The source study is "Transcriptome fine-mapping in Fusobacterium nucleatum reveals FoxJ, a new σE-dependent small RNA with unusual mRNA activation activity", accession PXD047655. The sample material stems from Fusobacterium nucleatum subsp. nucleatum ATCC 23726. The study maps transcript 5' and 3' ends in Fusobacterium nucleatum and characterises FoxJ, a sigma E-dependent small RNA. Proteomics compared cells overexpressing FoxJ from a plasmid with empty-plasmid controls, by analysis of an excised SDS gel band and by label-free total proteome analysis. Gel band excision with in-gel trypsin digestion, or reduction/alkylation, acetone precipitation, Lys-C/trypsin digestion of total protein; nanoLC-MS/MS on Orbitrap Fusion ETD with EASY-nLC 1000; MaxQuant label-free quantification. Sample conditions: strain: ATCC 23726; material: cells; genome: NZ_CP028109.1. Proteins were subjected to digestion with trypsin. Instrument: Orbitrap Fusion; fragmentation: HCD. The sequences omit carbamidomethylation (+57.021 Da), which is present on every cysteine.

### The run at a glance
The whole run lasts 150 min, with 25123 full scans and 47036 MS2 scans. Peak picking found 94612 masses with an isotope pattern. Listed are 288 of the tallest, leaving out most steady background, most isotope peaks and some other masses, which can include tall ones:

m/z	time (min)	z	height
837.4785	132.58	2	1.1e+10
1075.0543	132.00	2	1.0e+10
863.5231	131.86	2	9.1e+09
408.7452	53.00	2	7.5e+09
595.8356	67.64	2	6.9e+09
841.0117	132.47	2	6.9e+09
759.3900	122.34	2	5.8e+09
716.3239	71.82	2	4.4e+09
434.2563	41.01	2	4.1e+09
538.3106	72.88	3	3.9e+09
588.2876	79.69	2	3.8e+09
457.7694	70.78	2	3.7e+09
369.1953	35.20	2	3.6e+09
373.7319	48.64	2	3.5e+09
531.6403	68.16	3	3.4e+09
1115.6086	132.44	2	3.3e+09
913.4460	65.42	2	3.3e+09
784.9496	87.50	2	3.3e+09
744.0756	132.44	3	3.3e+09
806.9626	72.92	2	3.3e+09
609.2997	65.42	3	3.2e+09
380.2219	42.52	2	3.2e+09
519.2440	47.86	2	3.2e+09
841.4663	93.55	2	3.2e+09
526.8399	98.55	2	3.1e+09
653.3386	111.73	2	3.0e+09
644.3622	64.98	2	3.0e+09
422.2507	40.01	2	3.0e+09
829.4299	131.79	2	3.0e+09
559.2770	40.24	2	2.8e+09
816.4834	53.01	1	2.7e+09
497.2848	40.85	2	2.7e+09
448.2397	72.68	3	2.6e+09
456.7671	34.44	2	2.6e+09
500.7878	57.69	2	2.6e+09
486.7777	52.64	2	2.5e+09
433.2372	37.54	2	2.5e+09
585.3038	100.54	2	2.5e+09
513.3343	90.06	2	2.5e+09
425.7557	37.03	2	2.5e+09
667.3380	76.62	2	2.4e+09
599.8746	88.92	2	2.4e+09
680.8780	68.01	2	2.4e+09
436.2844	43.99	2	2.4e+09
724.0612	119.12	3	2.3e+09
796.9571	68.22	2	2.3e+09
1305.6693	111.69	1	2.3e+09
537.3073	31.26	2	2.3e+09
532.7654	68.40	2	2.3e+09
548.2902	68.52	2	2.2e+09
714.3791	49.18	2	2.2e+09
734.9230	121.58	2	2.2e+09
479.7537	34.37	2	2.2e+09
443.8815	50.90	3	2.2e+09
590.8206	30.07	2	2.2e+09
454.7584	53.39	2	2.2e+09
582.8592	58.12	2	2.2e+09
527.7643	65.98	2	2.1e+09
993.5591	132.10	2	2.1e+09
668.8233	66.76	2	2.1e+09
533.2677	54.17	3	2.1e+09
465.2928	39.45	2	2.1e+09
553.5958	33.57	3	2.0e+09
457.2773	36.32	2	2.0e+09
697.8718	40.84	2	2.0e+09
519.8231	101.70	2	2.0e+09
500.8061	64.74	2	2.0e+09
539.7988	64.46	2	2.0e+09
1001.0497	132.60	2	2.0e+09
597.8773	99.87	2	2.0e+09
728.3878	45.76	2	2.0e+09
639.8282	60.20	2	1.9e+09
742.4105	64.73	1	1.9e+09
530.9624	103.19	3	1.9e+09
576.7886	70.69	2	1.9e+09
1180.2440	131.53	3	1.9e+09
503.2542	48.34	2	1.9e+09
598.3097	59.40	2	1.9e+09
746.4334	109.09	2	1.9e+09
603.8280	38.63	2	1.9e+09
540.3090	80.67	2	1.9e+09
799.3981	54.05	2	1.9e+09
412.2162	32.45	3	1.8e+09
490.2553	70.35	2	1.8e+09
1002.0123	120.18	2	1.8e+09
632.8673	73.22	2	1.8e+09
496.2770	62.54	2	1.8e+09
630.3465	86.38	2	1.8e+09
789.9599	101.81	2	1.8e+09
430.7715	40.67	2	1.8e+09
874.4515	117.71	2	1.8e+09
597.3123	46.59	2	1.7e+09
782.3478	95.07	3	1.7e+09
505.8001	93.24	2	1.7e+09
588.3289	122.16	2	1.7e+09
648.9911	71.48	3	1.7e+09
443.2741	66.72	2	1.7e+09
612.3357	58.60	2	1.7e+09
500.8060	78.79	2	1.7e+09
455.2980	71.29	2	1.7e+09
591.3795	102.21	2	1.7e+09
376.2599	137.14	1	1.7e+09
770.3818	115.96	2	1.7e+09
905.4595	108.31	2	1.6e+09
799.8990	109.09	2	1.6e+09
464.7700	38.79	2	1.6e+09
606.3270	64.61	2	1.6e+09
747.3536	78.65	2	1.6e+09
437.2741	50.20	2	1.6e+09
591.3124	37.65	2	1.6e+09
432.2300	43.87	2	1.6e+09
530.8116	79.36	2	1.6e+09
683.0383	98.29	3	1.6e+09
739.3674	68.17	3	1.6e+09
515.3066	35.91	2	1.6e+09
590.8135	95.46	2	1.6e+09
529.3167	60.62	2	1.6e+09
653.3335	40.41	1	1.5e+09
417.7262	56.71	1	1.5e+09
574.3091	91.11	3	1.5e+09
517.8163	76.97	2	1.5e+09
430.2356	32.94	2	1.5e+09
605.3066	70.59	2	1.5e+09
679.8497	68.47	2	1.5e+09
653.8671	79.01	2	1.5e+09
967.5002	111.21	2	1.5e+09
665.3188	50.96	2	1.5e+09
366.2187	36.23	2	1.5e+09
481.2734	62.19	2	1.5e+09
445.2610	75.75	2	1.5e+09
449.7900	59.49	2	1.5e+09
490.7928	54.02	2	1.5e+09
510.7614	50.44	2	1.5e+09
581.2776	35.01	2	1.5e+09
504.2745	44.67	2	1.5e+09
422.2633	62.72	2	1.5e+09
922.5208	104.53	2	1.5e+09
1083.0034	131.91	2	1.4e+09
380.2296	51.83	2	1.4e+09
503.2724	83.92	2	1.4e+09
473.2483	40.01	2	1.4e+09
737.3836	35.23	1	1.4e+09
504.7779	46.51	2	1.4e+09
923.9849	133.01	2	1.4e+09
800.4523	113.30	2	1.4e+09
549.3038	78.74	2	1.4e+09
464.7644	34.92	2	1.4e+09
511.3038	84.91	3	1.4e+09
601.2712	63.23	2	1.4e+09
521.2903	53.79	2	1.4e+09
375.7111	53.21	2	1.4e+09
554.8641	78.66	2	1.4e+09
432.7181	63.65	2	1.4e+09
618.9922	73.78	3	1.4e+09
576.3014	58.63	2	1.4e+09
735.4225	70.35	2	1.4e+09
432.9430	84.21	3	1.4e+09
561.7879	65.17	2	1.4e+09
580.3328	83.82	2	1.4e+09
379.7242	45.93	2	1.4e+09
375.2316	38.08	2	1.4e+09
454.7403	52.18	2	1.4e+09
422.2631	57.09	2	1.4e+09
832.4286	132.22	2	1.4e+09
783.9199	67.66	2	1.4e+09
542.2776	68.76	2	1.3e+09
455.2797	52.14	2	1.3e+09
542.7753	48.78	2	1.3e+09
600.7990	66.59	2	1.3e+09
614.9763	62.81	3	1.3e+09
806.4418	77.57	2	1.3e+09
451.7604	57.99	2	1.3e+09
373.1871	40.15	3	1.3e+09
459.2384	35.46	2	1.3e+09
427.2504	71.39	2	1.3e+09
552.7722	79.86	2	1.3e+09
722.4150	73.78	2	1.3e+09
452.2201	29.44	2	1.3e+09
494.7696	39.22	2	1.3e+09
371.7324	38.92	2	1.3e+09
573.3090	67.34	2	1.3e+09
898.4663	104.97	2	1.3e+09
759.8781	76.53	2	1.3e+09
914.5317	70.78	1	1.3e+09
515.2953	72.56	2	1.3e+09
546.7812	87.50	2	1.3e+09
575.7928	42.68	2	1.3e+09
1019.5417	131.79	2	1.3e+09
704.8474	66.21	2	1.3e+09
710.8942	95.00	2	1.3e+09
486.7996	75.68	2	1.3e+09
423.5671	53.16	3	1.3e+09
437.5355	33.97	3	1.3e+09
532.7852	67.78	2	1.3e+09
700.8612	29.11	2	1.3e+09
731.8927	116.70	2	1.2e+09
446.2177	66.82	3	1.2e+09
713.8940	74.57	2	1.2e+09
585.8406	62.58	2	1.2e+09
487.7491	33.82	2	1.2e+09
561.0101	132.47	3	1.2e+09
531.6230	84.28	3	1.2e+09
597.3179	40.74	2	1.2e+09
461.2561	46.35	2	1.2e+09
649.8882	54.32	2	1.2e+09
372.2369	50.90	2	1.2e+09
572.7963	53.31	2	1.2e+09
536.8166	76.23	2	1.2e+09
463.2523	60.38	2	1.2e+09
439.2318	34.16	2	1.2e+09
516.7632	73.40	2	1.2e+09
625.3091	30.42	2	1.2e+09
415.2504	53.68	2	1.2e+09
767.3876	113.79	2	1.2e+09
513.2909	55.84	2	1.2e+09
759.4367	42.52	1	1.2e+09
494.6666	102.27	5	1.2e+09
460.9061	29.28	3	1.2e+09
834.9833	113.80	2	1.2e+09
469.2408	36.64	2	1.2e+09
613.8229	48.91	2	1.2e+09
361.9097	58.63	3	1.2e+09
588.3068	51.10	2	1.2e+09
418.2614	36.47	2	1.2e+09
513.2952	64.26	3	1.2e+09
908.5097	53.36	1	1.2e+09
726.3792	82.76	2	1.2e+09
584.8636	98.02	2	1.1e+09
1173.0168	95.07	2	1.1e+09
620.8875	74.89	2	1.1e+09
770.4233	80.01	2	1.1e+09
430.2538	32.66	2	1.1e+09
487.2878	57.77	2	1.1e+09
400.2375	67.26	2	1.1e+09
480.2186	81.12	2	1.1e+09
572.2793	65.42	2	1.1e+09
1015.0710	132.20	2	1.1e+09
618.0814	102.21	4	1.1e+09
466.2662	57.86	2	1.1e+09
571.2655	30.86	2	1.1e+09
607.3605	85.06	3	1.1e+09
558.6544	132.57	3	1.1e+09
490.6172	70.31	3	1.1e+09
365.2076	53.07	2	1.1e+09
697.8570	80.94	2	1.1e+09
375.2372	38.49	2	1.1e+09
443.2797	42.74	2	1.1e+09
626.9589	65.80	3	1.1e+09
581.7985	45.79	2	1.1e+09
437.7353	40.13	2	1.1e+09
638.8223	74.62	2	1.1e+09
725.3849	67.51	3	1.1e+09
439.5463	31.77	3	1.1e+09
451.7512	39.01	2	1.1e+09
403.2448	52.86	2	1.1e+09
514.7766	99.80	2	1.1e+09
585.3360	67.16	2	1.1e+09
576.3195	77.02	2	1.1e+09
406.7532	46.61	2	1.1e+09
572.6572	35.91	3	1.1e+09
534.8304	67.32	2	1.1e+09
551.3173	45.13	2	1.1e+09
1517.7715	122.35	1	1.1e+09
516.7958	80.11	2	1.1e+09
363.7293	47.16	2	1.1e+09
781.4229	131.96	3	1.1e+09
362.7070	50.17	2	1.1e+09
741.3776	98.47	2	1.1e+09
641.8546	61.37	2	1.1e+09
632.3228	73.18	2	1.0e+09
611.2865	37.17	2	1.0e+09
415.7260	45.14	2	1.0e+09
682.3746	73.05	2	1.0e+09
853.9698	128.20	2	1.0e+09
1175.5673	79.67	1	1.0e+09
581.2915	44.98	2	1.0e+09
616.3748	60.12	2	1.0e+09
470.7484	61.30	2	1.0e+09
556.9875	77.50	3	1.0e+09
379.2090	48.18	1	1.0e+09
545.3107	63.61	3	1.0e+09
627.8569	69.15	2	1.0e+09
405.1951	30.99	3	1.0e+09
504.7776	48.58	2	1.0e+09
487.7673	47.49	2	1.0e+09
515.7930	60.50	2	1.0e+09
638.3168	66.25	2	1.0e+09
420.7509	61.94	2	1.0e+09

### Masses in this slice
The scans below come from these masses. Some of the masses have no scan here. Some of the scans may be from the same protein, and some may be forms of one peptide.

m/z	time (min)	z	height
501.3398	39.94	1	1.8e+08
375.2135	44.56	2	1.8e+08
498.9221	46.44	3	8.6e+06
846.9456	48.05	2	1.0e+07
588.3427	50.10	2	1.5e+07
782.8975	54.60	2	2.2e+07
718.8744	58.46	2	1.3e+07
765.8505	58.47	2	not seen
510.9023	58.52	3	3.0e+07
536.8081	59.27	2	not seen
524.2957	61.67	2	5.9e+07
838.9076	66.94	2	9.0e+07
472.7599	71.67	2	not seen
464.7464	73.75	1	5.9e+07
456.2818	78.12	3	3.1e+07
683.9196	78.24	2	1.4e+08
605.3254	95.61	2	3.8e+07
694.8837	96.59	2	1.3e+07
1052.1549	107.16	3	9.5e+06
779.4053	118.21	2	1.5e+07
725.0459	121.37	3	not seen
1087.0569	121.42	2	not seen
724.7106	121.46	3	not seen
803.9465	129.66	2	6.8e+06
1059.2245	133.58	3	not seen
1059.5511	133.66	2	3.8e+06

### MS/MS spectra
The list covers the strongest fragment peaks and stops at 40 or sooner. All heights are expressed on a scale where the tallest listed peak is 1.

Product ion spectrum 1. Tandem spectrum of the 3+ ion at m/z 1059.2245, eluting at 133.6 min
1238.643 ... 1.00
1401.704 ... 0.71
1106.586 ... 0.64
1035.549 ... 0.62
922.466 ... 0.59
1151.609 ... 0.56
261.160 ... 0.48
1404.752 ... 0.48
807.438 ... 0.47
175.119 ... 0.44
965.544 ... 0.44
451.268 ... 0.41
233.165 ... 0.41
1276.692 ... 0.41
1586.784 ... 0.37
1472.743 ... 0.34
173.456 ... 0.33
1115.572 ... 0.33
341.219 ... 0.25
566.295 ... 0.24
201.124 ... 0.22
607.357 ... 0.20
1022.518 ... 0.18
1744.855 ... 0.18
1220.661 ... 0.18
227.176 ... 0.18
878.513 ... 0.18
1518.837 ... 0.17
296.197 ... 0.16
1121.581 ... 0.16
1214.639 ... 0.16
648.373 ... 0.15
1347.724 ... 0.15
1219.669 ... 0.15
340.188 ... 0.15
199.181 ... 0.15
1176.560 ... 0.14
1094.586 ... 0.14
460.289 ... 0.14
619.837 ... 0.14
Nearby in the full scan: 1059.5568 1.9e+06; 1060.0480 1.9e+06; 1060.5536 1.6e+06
ID: ILNVPFAIADATTLTEAGYVGDDVENVLVR - 60%
Peaks accounted for: y1 at 175.119; y10 at 1115.572; y11 at 1214.639; b2 at 227.176; b3 at 341.219; a2 at 199.181

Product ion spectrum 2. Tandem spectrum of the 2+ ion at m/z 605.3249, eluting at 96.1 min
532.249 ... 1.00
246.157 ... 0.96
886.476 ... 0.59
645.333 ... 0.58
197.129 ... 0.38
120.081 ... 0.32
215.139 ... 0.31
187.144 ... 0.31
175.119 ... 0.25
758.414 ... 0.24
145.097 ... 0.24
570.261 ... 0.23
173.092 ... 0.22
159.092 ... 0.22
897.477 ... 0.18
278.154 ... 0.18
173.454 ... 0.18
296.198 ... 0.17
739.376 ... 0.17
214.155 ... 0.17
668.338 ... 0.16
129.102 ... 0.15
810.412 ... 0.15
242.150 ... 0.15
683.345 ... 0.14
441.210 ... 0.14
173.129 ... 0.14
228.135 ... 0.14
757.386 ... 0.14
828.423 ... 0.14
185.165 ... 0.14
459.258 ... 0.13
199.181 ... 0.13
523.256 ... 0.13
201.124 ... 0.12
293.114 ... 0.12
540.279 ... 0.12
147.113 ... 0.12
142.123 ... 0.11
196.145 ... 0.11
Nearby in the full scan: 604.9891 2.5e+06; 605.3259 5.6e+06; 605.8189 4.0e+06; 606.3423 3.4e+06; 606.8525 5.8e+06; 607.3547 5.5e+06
ID: unidentified

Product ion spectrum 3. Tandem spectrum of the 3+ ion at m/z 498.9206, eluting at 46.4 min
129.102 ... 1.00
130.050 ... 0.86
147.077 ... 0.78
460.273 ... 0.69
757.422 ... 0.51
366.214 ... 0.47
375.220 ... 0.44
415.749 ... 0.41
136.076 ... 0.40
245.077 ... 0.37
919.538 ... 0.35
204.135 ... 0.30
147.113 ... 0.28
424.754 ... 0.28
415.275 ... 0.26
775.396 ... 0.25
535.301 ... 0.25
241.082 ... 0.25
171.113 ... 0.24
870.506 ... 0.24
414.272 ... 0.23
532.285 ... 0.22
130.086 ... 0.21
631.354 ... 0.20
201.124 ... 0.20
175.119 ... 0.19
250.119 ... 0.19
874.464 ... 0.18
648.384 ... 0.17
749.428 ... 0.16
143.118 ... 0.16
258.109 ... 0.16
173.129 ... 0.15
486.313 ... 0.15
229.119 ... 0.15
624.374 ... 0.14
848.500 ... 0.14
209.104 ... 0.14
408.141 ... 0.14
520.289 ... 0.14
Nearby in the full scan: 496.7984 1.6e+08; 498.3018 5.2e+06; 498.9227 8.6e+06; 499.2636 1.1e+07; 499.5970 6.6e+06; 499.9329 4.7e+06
ID: LDEYVVGQDEAKK at M+1 - 80%
Peaks accounted for: y1 at 147.113; y7 at 775.396; y8 at 874.464; b2 at 229.119; y1-H2O at 129.102; y1-NH3 at 130.086; a2 at 201.124; imm(Y) at 136.076

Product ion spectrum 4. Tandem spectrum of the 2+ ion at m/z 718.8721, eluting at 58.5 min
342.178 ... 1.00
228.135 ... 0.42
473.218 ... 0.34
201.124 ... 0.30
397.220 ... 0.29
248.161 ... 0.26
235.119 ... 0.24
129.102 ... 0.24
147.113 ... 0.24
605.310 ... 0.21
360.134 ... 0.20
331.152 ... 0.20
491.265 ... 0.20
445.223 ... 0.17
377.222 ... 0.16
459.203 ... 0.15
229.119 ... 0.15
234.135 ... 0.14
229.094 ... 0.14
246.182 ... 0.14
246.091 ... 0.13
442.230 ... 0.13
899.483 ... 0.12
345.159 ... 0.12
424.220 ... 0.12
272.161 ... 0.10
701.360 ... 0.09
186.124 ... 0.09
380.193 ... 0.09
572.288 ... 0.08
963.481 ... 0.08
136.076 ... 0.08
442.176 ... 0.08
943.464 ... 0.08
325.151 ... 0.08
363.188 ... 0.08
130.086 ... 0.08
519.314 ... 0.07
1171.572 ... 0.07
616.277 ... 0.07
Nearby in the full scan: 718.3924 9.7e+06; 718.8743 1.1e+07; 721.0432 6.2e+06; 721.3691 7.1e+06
ID: HPNQELIEIDTK - 90%
Peaks accounted for: y1 at 147.113; y2 at 248.161; y3 at 363.188; y5 at 605.310; b2 at 235.119; y1-H2O at 129.102; y1-NH3 at 130.086; b3-H2O at 331.152; b8-H2O at 943.464; b10-H2O at 1171.572

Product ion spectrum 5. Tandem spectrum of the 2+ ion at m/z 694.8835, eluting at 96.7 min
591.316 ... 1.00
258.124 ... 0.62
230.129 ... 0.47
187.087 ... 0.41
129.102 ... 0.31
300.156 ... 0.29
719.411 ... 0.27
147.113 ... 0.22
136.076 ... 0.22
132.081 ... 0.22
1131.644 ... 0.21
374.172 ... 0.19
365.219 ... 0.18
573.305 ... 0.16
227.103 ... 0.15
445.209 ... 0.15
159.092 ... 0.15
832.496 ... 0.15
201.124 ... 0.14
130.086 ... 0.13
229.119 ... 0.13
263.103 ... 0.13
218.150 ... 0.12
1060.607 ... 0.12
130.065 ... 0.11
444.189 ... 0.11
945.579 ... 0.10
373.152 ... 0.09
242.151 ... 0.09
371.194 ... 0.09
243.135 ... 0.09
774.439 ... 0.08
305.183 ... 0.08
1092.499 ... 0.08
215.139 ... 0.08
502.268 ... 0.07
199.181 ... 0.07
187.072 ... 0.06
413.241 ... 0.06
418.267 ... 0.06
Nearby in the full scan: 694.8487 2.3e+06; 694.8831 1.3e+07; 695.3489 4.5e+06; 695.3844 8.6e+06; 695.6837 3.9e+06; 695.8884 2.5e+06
ID: AWADLLKPEFAK - 99%
Peaks accounted for: y1 at 147.113; y2 at 218.150; y3 at 365.219; y5 at 591.316; y6 at 719.411; y7 at 832.496; y8 at 945.579; y9 at 1060.607; y10 at 1131.644; b2 at 258.124; b4 at 444.189; y1-H2O at 129.102; y1-NH3 at 130.086; y2-NH3 at 201.124; y5-H2O at 573.305; a2 at 230.129; int(AD) at 187.072; int(PE) at 227.103; int(DL) at 229.119; int(ADL) at 300.156; int(WAD) at 373.152; int(PEF) at 374.172; int(ADLL) at 413.241; int(PEFA) at 445.209; int(KPEF) at 502.268; imm(W) at 159.092

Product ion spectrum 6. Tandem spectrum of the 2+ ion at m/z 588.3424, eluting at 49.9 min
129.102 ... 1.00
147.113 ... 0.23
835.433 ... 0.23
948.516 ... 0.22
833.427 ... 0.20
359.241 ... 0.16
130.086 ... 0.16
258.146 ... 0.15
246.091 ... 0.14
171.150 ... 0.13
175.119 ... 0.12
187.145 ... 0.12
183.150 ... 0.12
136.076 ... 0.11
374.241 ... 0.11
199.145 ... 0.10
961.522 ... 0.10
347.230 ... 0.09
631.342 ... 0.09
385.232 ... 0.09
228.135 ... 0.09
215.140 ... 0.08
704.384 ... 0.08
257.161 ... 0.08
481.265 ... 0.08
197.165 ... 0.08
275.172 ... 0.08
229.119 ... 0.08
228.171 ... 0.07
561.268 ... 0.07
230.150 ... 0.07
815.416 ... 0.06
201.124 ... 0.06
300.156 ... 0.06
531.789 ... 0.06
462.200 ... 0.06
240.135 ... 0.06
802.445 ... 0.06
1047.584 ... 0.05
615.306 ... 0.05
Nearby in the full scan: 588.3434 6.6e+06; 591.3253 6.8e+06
ID: KVIGFGAEVQK - 99%
Peaks accounted for: y1 at 147.113; y2 at 275.172; y3 at 374.241; y6 at 631.342; y8 at 835.433; y9 at 948.516; y10 at 1047.584; b2 at 228.171; b8 at 802.445; y1-H2O at 129.102; y1-NH3 at 130.086; y2-H2O at 257.161; y2-NH3 at 258.146; int(AEV) at 300.156

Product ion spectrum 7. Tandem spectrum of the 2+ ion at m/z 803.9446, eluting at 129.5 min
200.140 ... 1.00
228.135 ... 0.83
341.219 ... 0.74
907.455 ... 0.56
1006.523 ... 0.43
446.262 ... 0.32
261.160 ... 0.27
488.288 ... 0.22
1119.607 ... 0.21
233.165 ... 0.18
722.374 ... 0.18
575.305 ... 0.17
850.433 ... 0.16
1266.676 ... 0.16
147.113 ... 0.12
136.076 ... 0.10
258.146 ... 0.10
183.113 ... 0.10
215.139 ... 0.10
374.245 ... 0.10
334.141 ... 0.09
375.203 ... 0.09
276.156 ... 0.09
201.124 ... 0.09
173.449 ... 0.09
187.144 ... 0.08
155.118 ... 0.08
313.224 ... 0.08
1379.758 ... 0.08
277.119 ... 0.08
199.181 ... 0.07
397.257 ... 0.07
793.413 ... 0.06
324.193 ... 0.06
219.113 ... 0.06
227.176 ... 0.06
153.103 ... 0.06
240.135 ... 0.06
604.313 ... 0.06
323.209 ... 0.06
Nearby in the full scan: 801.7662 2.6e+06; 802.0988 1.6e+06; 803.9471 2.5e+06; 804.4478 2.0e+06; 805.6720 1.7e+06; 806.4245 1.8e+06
ID: NILFIVGGAFEGLEK - 99%
Peaks accounted for: y1 at 147.113; y2 at 276.156; y4 at 446.262; y5 at 575.305; y6 at 722.374; y7 at 793.413; y8 at 850.433; y9 at 907.455; y10 at 1006.523; y11 at 1119.607; y12 at 1266.676; y13 at 1379.758; b2 at 228.135; b3 at 341.219; b4 at 488.288; y2-H2O at 258.146; b3-H2O at 323.209; b3-NH3 at 324.193; a2 at 200.140; a3 at 313.224; int(IL-CO) at 199.181; int(AF) at 219.113; int(IL) at 227.176; int(LF-CO) at 233.165; int(LF) at 261.160; int(FE) at 277.119; int(FEG) at 334.141; int(ILF) at 374.245

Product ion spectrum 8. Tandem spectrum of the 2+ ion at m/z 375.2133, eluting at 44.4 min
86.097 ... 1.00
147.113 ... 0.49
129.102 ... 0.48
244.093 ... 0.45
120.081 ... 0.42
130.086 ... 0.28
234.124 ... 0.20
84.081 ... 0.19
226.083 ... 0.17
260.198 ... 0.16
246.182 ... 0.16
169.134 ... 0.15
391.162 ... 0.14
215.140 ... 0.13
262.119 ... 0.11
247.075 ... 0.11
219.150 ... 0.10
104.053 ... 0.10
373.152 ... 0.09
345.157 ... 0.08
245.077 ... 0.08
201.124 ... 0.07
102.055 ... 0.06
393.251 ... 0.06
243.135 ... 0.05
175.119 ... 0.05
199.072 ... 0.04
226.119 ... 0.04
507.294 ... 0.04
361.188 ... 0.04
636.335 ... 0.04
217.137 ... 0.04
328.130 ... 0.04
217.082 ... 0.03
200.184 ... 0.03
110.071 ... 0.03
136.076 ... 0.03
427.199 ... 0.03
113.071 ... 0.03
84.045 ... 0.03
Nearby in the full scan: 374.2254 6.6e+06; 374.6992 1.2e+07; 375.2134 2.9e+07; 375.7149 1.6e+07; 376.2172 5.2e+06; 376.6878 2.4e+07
ID: unknown

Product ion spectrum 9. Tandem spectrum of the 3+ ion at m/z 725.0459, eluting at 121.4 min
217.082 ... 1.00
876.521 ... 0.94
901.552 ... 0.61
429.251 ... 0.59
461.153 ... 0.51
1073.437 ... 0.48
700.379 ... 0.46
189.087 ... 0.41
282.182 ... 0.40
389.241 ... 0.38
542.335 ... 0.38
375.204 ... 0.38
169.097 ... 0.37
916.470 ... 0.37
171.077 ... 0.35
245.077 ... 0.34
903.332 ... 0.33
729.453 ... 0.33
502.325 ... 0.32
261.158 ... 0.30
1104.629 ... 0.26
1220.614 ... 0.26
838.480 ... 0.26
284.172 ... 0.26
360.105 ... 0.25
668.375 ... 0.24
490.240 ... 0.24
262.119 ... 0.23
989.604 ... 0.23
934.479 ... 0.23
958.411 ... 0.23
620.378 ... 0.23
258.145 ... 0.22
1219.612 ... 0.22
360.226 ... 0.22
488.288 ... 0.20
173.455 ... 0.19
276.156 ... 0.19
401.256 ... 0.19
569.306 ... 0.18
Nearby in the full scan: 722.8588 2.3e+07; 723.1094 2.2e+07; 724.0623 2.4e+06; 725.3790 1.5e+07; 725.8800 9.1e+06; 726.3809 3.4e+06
ID: DPHGDYSMIGVVPAIFIVNK at M+1 - 90%
Peaks accounted for: y2 at 261.158; y3 at 360.226; y5 at 620.378; y8 at 901.552; b8 at 903.332; b10 at 1073.437

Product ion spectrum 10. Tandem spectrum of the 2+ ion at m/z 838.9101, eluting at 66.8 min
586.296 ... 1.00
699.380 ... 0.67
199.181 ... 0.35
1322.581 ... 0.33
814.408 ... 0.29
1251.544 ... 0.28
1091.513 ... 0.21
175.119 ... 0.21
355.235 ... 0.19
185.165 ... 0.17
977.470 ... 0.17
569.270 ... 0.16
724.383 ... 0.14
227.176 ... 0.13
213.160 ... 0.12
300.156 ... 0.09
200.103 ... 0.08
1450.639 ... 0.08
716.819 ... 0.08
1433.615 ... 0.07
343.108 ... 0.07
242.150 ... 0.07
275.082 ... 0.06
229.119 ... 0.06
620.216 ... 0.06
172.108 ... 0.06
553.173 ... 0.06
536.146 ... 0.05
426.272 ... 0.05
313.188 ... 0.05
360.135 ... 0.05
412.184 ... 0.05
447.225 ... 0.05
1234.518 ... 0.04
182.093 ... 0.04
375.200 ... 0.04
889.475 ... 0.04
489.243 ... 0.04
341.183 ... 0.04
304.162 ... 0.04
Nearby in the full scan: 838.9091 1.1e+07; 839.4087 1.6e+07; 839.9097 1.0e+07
ID: LIQACNYDIPNAER - 99%
Peaks accounted for: y1 at 175.119; y2 at 304.162; y3 at 375.200; y4 at 489.243; y6 at 699.380; y7 at 814.408; y8 at 977.470; y10 at 1251.544; y11 at 1322.581; y12 at 1450.639; b2 at 227.176; b3 at 355.235; b4 at 426.272; b9 at 1091.513; y10-NH3 at 1234.518; y12-NH3 at 1433.615; y12-H2O++ at 716.819; a2 at 199.181; int(QA-CO) at 172.108; int(QA) at 200.103; int(DI) at 229.119; int(IQ) at 242.150; int(CN) at 275.082; int(IQA) at 313.188; int(QAC) at 360.135; int(PNAE) at 412.184; int(CNYD) at 553.173

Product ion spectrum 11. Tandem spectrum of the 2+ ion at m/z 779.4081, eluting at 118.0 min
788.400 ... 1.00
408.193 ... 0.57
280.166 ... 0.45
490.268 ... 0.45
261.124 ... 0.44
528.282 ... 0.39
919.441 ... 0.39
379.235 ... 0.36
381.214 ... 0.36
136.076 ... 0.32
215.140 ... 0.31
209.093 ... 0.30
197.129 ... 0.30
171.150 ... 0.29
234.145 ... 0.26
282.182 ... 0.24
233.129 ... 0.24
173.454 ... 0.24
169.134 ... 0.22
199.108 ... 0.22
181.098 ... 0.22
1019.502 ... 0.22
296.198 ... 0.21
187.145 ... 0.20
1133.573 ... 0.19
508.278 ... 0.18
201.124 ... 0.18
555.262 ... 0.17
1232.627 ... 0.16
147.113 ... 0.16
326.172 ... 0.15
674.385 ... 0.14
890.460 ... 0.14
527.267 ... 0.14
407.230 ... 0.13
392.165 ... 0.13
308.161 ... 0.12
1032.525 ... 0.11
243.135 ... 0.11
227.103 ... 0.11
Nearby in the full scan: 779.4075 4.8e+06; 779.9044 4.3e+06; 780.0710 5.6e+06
ID: EPVVTIMPYFFSK - 99%
Peaks accounted for: y1 at 147.113; y2 at 234.145; y3 at 381.214; y4 at 528.282; y6 at 788.400; y7 at 919.441; y8 at 1032.525; y9 at 1133.573; b2 at 227.103; b3 at 326.172; b2-H2O at 209.093; b3-H2O at 308.161; b4-H2O at 407.230; b5-H2O at 508.278; a2 at 199.108; int(PV-CO) at 169.134; int(TI-CO) at 187.145; int(PV) at 197.129; int(VT) at 201.124; int(TI) at 215.140; int(PY-CO) at 233.129; int(PY) at 261.124; int(PVV) at 296.198; int(MPY) at 392.165; int(PYF) at 408.193; int(PYFF) at 555.262; imm(Y) at 136.076

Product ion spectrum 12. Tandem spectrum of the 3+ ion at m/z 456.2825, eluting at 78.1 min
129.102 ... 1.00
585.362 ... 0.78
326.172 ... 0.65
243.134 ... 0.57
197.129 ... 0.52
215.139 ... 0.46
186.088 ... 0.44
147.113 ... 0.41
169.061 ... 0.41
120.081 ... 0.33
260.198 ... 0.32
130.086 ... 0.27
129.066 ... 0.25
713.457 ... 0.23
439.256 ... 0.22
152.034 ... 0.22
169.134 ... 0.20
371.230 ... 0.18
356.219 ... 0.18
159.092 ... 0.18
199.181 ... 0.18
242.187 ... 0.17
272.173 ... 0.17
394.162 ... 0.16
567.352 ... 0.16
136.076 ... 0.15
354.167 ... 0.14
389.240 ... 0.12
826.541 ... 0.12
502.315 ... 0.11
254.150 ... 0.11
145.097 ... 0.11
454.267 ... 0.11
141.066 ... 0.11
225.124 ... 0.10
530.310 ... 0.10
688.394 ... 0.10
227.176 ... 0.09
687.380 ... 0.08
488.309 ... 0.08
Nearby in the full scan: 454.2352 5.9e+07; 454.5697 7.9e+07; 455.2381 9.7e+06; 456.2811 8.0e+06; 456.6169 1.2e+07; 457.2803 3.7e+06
ID: GQIELLKPVEIK - 99%
Peaks accounted for: y1 at 147.113; y2 at 260.198; y3 at 389.240; y4 at 488.309; y5 at 585.362; y6 at 713.457; y7 at 826.541; b2 at 186.088; y1-H2O at 129.102; y1-NH3 at 130.086; y2-H2O at 242.187; y3-H2O at 371.230; y5-H2O at 567.352; b2-NH3 at 169.061; int(PVE) at 326.172; int(IEL) at 356.219; int(PVEI) at 439.256; int(KPVE) at 454.267

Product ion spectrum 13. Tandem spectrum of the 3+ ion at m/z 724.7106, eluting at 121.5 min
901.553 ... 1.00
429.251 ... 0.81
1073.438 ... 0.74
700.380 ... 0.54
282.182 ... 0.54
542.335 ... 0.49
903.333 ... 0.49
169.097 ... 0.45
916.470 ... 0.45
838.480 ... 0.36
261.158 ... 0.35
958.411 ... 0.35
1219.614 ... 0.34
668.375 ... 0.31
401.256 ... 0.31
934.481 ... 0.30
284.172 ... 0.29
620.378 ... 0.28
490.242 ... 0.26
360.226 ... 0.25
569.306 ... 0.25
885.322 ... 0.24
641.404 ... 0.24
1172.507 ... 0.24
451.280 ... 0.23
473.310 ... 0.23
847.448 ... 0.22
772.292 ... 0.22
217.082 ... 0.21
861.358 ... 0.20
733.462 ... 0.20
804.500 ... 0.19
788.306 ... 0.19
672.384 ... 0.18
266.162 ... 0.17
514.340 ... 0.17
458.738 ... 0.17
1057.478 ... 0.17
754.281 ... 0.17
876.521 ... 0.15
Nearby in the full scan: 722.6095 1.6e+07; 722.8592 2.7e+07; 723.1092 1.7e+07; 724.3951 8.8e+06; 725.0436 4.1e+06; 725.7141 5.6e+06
ID: DPHGDYSMIGVVPAIFIVNK - 99%
Peaks accounted for: y2 at 261.158; y3 at 360.226; y4 at 473.310; y5 at 620.378; y6 at 733.462; y7 at 804.500; y8 at 901.553; y8++ at 451.280; b7 at 772.292; b8 at 903.333; b10 at 1073.438; b11 at 1172.507; b7-H2O at 754.281; b8-H2O at 885.322; int(PAI) at 282.182; int(PAIF) at 429.251; int(PAIFI) at 542.335; int(PAIFIV) at 641.404

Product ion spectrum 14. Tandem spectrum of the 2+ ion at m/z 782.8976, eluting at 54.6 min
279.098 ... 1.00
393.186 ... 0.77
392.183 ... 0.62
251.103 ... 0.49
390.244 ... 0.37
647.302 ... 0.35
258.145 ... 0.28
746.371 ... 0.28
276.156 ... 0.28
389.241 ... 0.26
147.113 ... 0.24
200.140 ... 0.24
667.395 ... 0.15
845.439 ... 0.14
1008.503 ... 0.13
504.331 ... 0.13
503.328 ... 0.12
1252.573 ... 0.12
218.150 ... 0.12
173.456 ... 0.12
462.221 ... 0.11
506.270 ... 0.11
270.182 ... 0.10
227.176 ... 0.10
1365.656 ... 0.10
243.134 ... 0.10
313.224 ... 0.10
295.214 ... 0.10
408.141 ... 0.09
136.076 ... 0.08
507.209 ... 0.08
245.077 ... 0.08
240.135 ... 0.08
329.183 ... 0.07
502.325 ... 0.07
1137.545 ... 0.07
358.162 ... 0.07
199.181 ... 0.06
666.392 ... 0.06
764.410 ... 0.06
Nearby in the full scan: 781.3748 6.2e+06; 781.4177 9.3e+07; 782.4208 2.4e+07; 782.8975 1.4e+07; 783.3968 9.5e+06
ID: AKLDEYVVGQDEAK - 99%
Peaks accounted for: y1 at 147.113; y2 at 218.150; y4 at 462.221; y6 at 647.302; y7 at 746.371; y8 at 845.439; y9 at 1008.503; y10 at 1137.545; y11 at 1252.573; y12 at 1365.656; b2 at 200.140; b3 at 313.224; y3-H2O at 329.183; b3-H2O at 295.214; int(LDE) at 358.162; int(EYV) at 392.183; int(DEY) at 408.141; int(DEYV) at 507.209; imm(Y) at 136.076

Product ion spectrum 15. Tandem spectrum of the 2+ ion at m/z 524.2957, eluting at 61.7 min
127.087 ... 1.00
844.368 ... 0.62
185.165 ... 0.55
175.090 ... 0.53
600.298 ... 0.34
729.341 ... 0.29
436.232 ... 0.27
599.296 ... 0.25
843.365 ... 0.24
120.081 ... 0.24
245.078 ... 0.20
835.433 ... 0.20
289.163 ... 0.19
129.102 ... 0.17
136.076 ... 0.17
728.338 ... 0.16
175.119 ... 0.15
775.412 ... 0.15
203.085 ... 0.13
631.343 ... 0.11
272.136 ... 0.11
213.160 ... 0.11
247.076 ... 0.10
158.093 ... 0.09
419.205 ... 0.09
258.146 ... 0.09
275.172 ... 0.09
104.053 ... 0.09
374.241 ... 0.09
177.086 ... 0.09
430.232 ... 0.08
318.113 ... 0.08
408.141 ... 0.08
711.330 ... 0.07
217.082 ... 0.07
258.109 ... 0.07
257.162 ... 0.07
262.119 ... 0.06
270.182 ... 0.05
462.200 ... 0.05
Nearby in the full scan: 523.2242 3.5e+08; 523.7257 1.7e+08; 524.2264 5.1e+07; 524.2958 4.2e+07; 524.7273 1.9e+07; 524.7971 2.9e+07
Against scan 6, this peptide measures about 128.09 Da lighter. Recurring here: scan 6's y2, y3, y6 and y8.
ID: VIGFGAEVQK - 99%
Peaks accounted for: y2 at 275.172; y3 at 374.241; y6 at 631.343; y8 at 835.433; b2 at 213.160; b3 at 270.182; y1-H2O at 129.102; y2-H2O at 257.162; y2-NH3 at 258.146; a2 at 185.165; int(GAE) at 258.109; int(GFG) at 262.119; imm(F) at 120.081
Another precursor seems to contribute: AMDEYFGGR [z=2] - y1 at 175.119; b2 at 203.085; y3 at 289.163; b3 at 318.113; y4 at 436.232; y5 at 599.296; y6 at 728.338; y7 at 843.365

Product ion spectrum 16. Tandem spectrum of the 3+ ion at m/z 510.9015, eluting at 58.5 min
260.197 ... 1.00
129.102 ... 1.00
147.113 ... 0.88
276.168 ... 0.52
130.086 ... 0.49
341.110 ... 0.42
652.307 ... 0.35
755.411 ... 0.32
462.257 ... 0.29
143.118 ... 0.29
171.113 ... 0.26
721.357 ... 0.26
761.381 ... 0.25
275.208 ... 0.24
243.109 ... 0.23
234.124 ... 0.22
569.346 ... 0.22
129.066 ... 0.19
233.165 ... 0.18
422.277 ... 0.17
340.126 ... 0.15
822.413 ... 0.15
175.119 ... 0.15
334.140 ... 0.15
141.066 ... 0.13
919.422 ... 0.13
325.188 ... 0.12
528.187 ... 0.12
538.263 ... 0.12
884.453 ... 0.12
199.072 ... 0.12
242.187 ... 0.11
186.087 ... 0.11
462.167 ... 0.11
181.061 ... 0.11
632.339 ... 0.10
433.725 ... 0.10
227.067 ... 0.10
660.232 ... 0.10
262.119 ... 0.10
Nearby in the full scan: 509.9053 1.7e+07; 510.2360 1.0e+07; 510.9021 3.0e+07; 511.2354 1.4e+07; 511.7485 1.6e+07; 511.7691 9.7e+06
ID: QDNMGTEGEFFKK - 99%
Peaks accounted for: y1 at 147.113; y2 at 275.208; y3 at 422.277; y4 at 569.346; y6 at 755.411; y7 at 884.453; y1-H2O at 129.102; y1-NH3 at 130.086; y7-H2O++ at 433.725; b2-NH3 at 227.067; b3-H2O at 340.126; b3-NH3 at 341.110; b5-H2O at 528.187; int(GEF) at 334.140

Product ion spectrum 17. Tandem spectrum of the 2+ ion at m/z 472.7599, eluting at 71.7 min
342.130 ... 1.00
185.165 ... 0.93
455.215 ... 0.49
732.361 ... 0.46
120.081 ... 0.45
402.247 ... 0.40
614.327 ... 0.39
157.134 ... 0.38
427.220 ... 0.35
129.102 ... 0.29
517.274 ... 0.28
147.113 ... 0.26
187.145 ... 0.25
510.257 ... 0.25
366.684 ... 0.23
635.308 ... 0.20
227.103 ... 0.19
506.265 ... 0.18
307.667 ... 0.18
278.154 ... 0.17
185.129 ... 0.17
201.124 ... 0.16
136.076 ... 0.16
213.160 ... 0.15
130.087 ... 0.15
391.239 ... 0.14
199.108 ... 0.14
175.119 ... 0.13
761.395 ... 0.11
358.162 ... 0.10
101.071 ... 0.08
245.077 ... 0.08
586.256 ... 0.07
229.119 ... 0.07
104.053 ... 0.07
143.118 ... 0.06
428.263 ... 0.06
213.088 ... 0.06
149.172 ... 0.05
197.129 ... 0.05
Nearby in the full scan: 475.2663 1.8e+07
ID: VLPEDLMK - 99%
Peaks accounted for: y1 at 147.113; y2 at 278.154; y3 at 391.239; y4 at 506.265; y5 at 635.308; y6 at 732.361; y6++ at 366.684; b2 at 213.160; y1-H2O at 129.102; y1-NH3 at 130.087; a2 at 185.165; int(PED) at 342.130; int(EDL) at 358.162; int(LPED) at 455.215; int(PEDLM) at 586.256; imm(M) at 104.053

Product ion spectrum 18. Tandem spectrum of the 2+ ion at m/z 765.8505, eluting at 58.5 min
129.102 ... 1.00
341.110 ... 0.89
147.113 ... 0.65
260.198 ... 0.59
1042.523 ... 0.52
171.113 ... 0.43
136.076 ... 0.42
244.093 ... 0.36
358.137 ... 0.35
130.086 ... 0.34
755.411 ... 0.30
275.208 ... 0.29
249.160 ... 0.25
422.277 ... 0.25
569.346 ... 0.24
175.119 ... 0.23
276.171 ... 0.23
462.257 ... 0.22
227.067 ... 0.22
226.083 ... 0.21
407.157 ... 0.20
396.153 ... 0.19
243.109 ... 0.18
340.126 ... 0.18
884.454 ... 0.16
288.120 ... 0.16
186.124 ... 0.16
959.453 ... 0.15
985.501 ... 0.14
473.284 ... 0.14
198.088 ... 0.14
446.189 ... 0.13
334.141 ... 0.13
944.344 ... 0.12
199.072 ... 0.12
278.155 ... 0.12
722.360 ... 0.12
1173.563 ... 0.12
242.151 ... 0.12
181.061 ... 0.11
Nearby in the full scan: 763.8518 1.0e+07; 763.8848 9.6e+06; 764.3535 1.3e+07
Same neutral mass as scan 16, at another charge and at about the same time. The peaks in common include scan 16's y1, y2, y3, y4, y6 and y7.
ID: QDNMGTEGEFFKK - 99%
Peaks accounted for: y1 at 147.113; y2 at 275.208; y3 at 422.277; y4 at 569.346; y6 at 755.411; y7 at 884.454; y8 at 985.501; y9 at 1042.523; y10 at 1173.563; b2 at 244.093; b3 at 358.137; y1-H2O at 129.102; y1-NH3 at 130.086; b2-H2O at 226.083; b2-NH3 at 227.067; b3-H2O at 340.126; b3-NH3 at 341.110; b9-H2O at 944.344; int(FK) at 276.171; int(GTE) at 288.120; int(GEF) at 334.141

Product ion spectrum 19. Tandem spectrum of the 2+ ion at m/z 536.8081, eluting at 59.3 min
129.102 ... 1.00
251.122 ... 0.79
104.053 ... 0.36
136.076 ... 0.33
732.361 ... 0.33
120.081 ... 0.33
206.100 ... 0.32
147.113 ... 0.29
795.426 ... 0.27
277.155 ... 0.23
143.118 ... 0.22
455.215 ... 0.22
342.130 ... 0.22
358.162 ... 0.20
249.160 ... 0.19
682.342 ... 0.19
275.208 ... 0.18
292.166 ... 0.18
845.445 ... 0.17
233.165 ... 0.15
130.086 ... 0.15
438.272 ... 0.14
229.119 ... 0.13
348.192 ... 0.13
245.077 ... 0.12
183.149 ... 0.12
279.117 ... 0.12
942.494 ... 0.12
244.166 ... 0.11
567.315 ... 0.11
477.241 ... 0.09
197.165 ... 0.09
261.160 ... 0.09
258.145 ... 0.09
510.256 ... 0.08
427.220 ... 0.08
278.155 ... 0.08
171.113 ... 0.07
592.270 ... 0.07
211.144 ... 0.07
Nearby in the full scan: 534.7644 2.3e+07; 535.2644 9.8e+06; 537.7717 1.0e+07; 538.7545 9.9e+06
Compared with scan 17, this peptide measures about 128.10 Da heavier. Shared peaks include that scan's y1, y2 and y6.
ID: KVLPEDLMK - 99%
Peaks accounted for: y1 at 147.113; y2 at 278.155; y6 at 732.361; y7 at 845.445; y1-H2O at 129.102; y1-NH3 at 130.086; b2-NH3 at 211.144; imm(M) at 104.053
Another precursor seems to contribute: MFLDEYKK [z=2] - y2 at 275.208; b2 at 279.117; y3 at 438.272; y4 at 567.315; y5 at 682.342; y6 at 795.426; y7 at 942.494

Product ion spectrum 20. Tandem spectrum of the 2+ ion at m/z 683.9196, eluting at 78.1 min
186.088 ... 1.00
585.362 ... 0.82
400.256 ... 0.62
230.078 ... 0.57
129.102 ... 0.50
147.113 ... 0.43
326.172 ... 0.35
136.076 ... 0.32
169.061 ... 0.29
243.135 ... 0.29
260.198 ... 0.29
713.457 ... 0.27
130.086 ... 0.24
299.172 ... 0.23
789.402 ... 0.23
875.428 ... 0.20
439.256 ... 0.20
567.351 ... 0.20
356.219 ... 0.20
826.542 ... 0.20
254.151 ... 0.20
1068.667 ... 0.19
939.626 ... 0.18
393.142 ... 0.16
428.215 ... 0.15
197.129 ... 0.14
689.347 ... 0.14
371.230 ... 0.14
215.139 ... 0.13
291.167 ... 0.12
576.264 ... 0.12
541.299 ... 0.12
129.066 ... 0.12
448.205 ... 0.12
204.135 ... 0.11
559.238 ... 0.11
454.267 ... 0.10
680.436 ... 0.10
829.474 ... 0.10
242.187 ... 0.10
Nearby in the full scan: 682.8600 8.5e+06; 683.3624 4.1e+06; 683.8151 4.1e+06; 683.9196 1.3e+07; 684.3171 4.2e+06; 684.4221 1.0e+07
Same neutral mass as scan 12, in a different charge state and at about the same time. Shared peaks include that scan's b2, y1, y2, y5, y6 and y7.
ID: GQIELLKPVEIK - 99%
Peaks accounted for: y1 at 147.113; y2 at 260.198; y5 at 585.362; y6 at 713.457; y7 at 826.542; y8 at 939.626; y9 at 1068.667; b2 at 186.088; b3 at 299.172; b4 at 428.215; b5 at 541.299; y1-H2O at 129.102; y1-NH3 at 130.086; y2-H2O at 242.187; y3-H2O at 371.230; y5-H2O at 567.351; b2-NH3 at 169.061; int(PV) at 197.129; int(IE-CO) at 215.139; int(IE) at 243.135; int(PVE) at 326.172; int(IEL) at 356.219; int(PVEI) at 439.256; int(KPVE) at 454.267

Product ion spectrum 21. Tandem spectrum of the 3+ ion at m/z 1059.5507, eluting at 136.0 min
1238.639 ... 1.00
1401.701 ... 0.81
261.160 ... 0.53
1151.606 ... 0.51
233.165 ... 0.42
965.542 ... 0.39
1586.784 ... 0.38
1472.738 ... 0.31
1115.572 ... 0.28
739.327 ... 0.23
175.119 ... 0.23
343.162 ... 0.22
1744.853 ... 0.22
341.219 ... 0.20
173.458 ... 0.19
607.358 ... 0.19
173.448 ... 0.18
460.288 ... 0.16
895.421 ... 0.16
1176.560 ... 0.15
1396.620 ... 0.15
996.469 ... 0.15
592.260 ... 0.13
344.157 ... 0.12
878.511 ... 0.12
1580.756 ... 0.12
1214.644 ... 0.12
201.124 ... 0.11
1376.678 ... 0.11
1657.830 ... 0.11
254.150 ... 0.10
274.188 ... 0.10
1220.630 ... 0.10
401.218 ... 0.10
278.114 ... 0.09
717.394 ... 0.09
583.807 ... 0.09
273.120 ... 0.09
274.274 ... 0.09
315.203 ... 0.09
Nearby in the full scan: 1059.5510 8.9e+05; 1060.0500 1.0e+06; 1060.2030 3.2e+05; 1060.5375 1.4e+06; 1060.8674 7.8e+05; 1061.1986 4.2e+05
ID: ILNVPFAIADATTLTEAGYVGDDVENVLVR at M+1 - 50%; ILN(+0.98)VPFAIADATTLTEAGYVGDDVENVLVR - 5%
A deamidated peptide is hard to tell from a heavier isotope of the unmodified one.
Peaks accounted for, taking the likeliest candidate: y1 at 175.119; y2 at 274.188; y10 at 1115.572; y11 at 1214.644; b3 at 341.219

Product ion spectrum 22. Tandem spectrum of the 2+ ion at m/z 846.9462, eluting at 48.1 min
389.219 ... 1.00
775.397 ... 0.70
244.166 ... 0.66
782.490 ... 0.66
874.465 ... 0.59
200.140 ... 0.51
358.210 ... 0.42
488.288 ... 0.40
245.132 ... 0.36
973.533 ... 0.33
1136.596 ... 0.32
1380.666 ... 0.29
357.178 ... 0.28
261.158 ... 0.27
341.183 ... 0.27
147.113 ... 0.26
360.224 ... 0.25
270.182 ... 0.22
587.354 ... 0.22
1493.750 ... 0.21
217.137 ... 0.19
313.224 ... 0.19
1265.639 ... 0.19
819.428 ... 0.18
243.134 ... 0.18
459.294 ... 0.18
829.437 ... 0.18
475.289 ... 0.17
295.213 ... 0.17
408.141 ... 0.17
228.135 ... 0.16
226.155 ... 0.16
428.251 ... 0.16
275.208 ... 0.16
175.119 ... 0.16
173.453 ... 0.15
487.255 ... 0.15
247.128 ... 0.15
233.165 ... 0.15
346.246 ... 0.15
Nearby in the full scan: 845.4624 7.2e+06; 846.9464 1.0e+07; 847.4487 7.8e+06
Relative to scan 14, the neutral mass is about 128.10 Da heavier. The peaks in common include that scan's b2, b3 and y1. Moved by the same mass: that scan's y2 to 346.246 (y3 here), y6 to 775.397 (y7 here), y7 to 874.465 (y8 here), y8 to 973.533 (y9 here), y9 to 1136.596 (y10 here).
ID: AKLDEYVVGQDEAKK - 99%
Peaks accounted for: y1 at 147.113; y2 at 275.208; y3 at 346.246; y4 at 475.289; y7 at 775.397; y8 at 874.465; y9 at 973.533; y10 at 1136.596; y11 at 1265.639; y12 at 1380.666; y13 at 1493.750; b2 at 200.140; b3 at 313.224; b4 at 428.251; b7 at 819.428; b3-H2O at 295.213; int(DEY) at 408.141

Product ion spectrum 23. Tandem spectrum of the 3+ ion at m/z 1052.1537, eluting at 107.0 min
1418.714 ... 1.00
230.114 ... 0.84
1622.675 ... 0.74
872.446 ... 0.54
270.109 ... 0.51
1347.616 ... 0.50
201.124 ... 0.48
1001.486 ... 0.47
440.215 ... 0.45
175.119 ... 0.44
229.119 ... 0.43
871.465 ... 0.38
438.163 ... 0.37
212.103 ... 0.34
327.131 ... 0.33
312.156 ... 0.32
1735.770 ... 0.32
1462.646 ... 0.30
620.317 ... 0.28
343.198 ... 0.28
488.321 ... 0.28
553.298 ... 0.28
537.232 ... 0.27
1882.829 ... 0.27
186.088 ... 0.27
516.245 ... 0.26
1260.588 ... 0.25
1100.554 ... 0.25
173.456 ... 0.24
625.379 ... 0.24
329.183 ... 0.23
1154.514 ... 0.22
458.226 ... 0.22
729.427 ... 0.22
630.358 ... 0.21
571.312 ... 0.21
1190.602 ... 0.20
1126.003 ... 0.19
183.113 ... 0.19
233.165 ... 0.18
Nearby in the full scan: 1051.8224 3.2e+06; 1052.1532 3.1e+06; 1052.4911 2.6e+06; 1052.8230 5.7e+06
ID: EVTQLFQGPGDVFICDSCVESCHSLLR at M+1 - 98%
Peaks accounted for: y1 at 175.119; y4 at 488.321; y5 at 625.379; y7 at 872.446; y8 at 1001.486; y9 at 1100.554; y10 at 1260.588; y11 at 1347.616; y12 at 1462.646; y13 at 1622.675; y14 at 1735.770; y15 at 1882.829; y19++ at 1126.003; y20++ at 1154.514; b2 at 229.119; b4 at 458.226; b5 at 571.312; b3-H2O at 312.156; b4-H2O at 440.215; b5-H2O at 553.298; a2 at 201.124; int(QG) at 186.088; int(GPG) at 212.103; int(TQ) at 230.114; int(PGD) at 270.109; int(GPGD) at 327.131; int(VTQ) at 329.183; int(TQL) at 343.198; int(PGDVF) at 516.245

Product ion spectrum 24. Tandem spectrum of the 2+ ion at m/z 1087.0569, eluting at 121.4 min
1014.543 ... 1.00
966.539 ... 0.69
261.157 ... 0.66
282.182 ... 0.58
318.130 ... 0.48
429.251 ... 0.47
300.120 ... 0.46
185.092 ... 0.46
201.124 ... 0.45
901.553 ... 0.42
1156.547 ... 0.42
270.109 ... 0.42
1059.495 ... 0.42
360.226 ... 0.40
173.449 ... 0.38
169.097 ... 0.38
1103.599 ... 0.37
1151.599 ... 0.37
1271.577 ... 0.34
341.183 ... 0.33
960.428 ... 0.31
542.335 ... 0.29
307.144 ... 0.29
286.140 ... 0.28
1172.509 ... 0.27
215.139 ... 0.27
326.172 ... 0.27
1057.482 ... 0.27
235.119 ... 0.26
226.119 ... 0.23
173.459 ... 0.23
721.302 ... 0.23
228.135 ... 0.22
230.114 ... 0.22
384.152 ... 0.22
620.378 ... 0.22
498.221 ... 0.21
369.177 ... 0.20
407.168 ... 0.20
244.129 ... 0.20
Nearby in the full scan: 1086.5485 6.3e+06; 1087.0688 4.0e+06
ID: DPHGDYSMIGVVPAIFIVNK at M+1 - 85%
Peaks accounted for: y2 at 261.157; y3 at 360.226; y5 at 620.378; y8 at 901.553; b4 at 407.168; b11 at 1172.509; b12 at 1271.577; y2-NH3 at 244.129; a2 at 185.092; int(PAI) at 282.182; int(PAIF) at 429.251; int(PAIFI) at 542.335

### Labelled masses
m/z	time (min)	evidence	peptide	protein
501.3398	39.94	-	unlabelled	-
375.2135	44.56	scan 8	unlabelled	-
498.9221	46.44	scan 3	LDEYVVGQDEAKK at M+1 (uncertain)	clpX, if the peptide is right
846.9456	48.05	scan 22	AKLDEYVVGQDEAKK	clpX
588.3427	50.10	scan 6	KVIGFGAEVQK	clpX
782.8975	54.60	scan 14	AKLDEYVVGQDEAK	clpX
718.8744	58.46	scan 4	HPNQELIEIDTK	clpX
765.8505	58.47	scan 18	QDNMGTEGEFFKK	clpX
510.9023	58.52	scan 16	QDNMGTEGEFFKK	clpX
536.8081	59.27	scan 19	KVLPEDLMK	clpX
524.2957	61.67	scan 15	VIGFGAEVQK	clpX
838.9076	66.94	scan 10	LIQACNYDIPNAER	clpX
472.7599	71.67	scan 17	VLPEDLMK	clpX
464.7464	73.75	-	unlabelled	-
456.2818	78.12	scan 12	GQIELLKPVEIK	a variant or close relative of clpX
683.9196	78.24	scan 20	GQIELLKPVEIK	a variant or close relative of clpX
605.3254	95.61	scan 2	unlabelled	-
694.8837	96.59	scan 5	AWADLLKPEFAK	DUF1858 domain-containing protein (D5RER1)
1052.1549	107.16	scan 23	EVTQLFQGPGDVFICDSCVESCHSLLR at M+1	clpX
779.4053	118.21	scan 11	EPVVTIMPYFFSK	DUF1858 domain-containing protein (D5RER1)
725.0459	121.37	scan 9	DPHGDYSMIGVVPAIFIVNK at M+1	DUF1858 domain-containing protein (D5RER1)
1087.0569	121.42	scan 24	DPHGDYSMIGVVPAIFIVNK at M+1	DUF1858 domain-containing protein (D5RER1)
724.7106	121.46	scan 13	DPHGDYSMIGVVPAIFIVNK	DUF1858 domain-containing protein (D5RER1)
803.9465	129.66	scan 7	NILFIVGGAFEGLEK	clpX
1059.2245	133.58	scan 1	ILNVPFAIADATTLTEAGYVGDDVENVLVR (uncertain)	clpX, if the peptide is right
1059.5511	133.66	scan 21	ILNVPFAIADATTLTEAGYVGDDVENVLVR at M+1 (uncertain)	clpX, if the peptide is right

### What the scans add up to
- Scans 4, 6, 7, 10, 12, 14, 15, 16, 17, 18, 19, 20, 22 and 23: 12 peptides of ATP-dependent Clp protease ATP-binding subunit ClpX (clpX, Q8RHJ9) or of its close relatives. Scans 1, 3 and 21 may belong here too.
- Scans 5, 9, 11, 13 and 24: 3 peptides of DUF1858 domain-containing protein (HMPREF0397_1696, D5RER1). These scans cover residues 188-207, 218-229 and 278-290 of its 392 residues.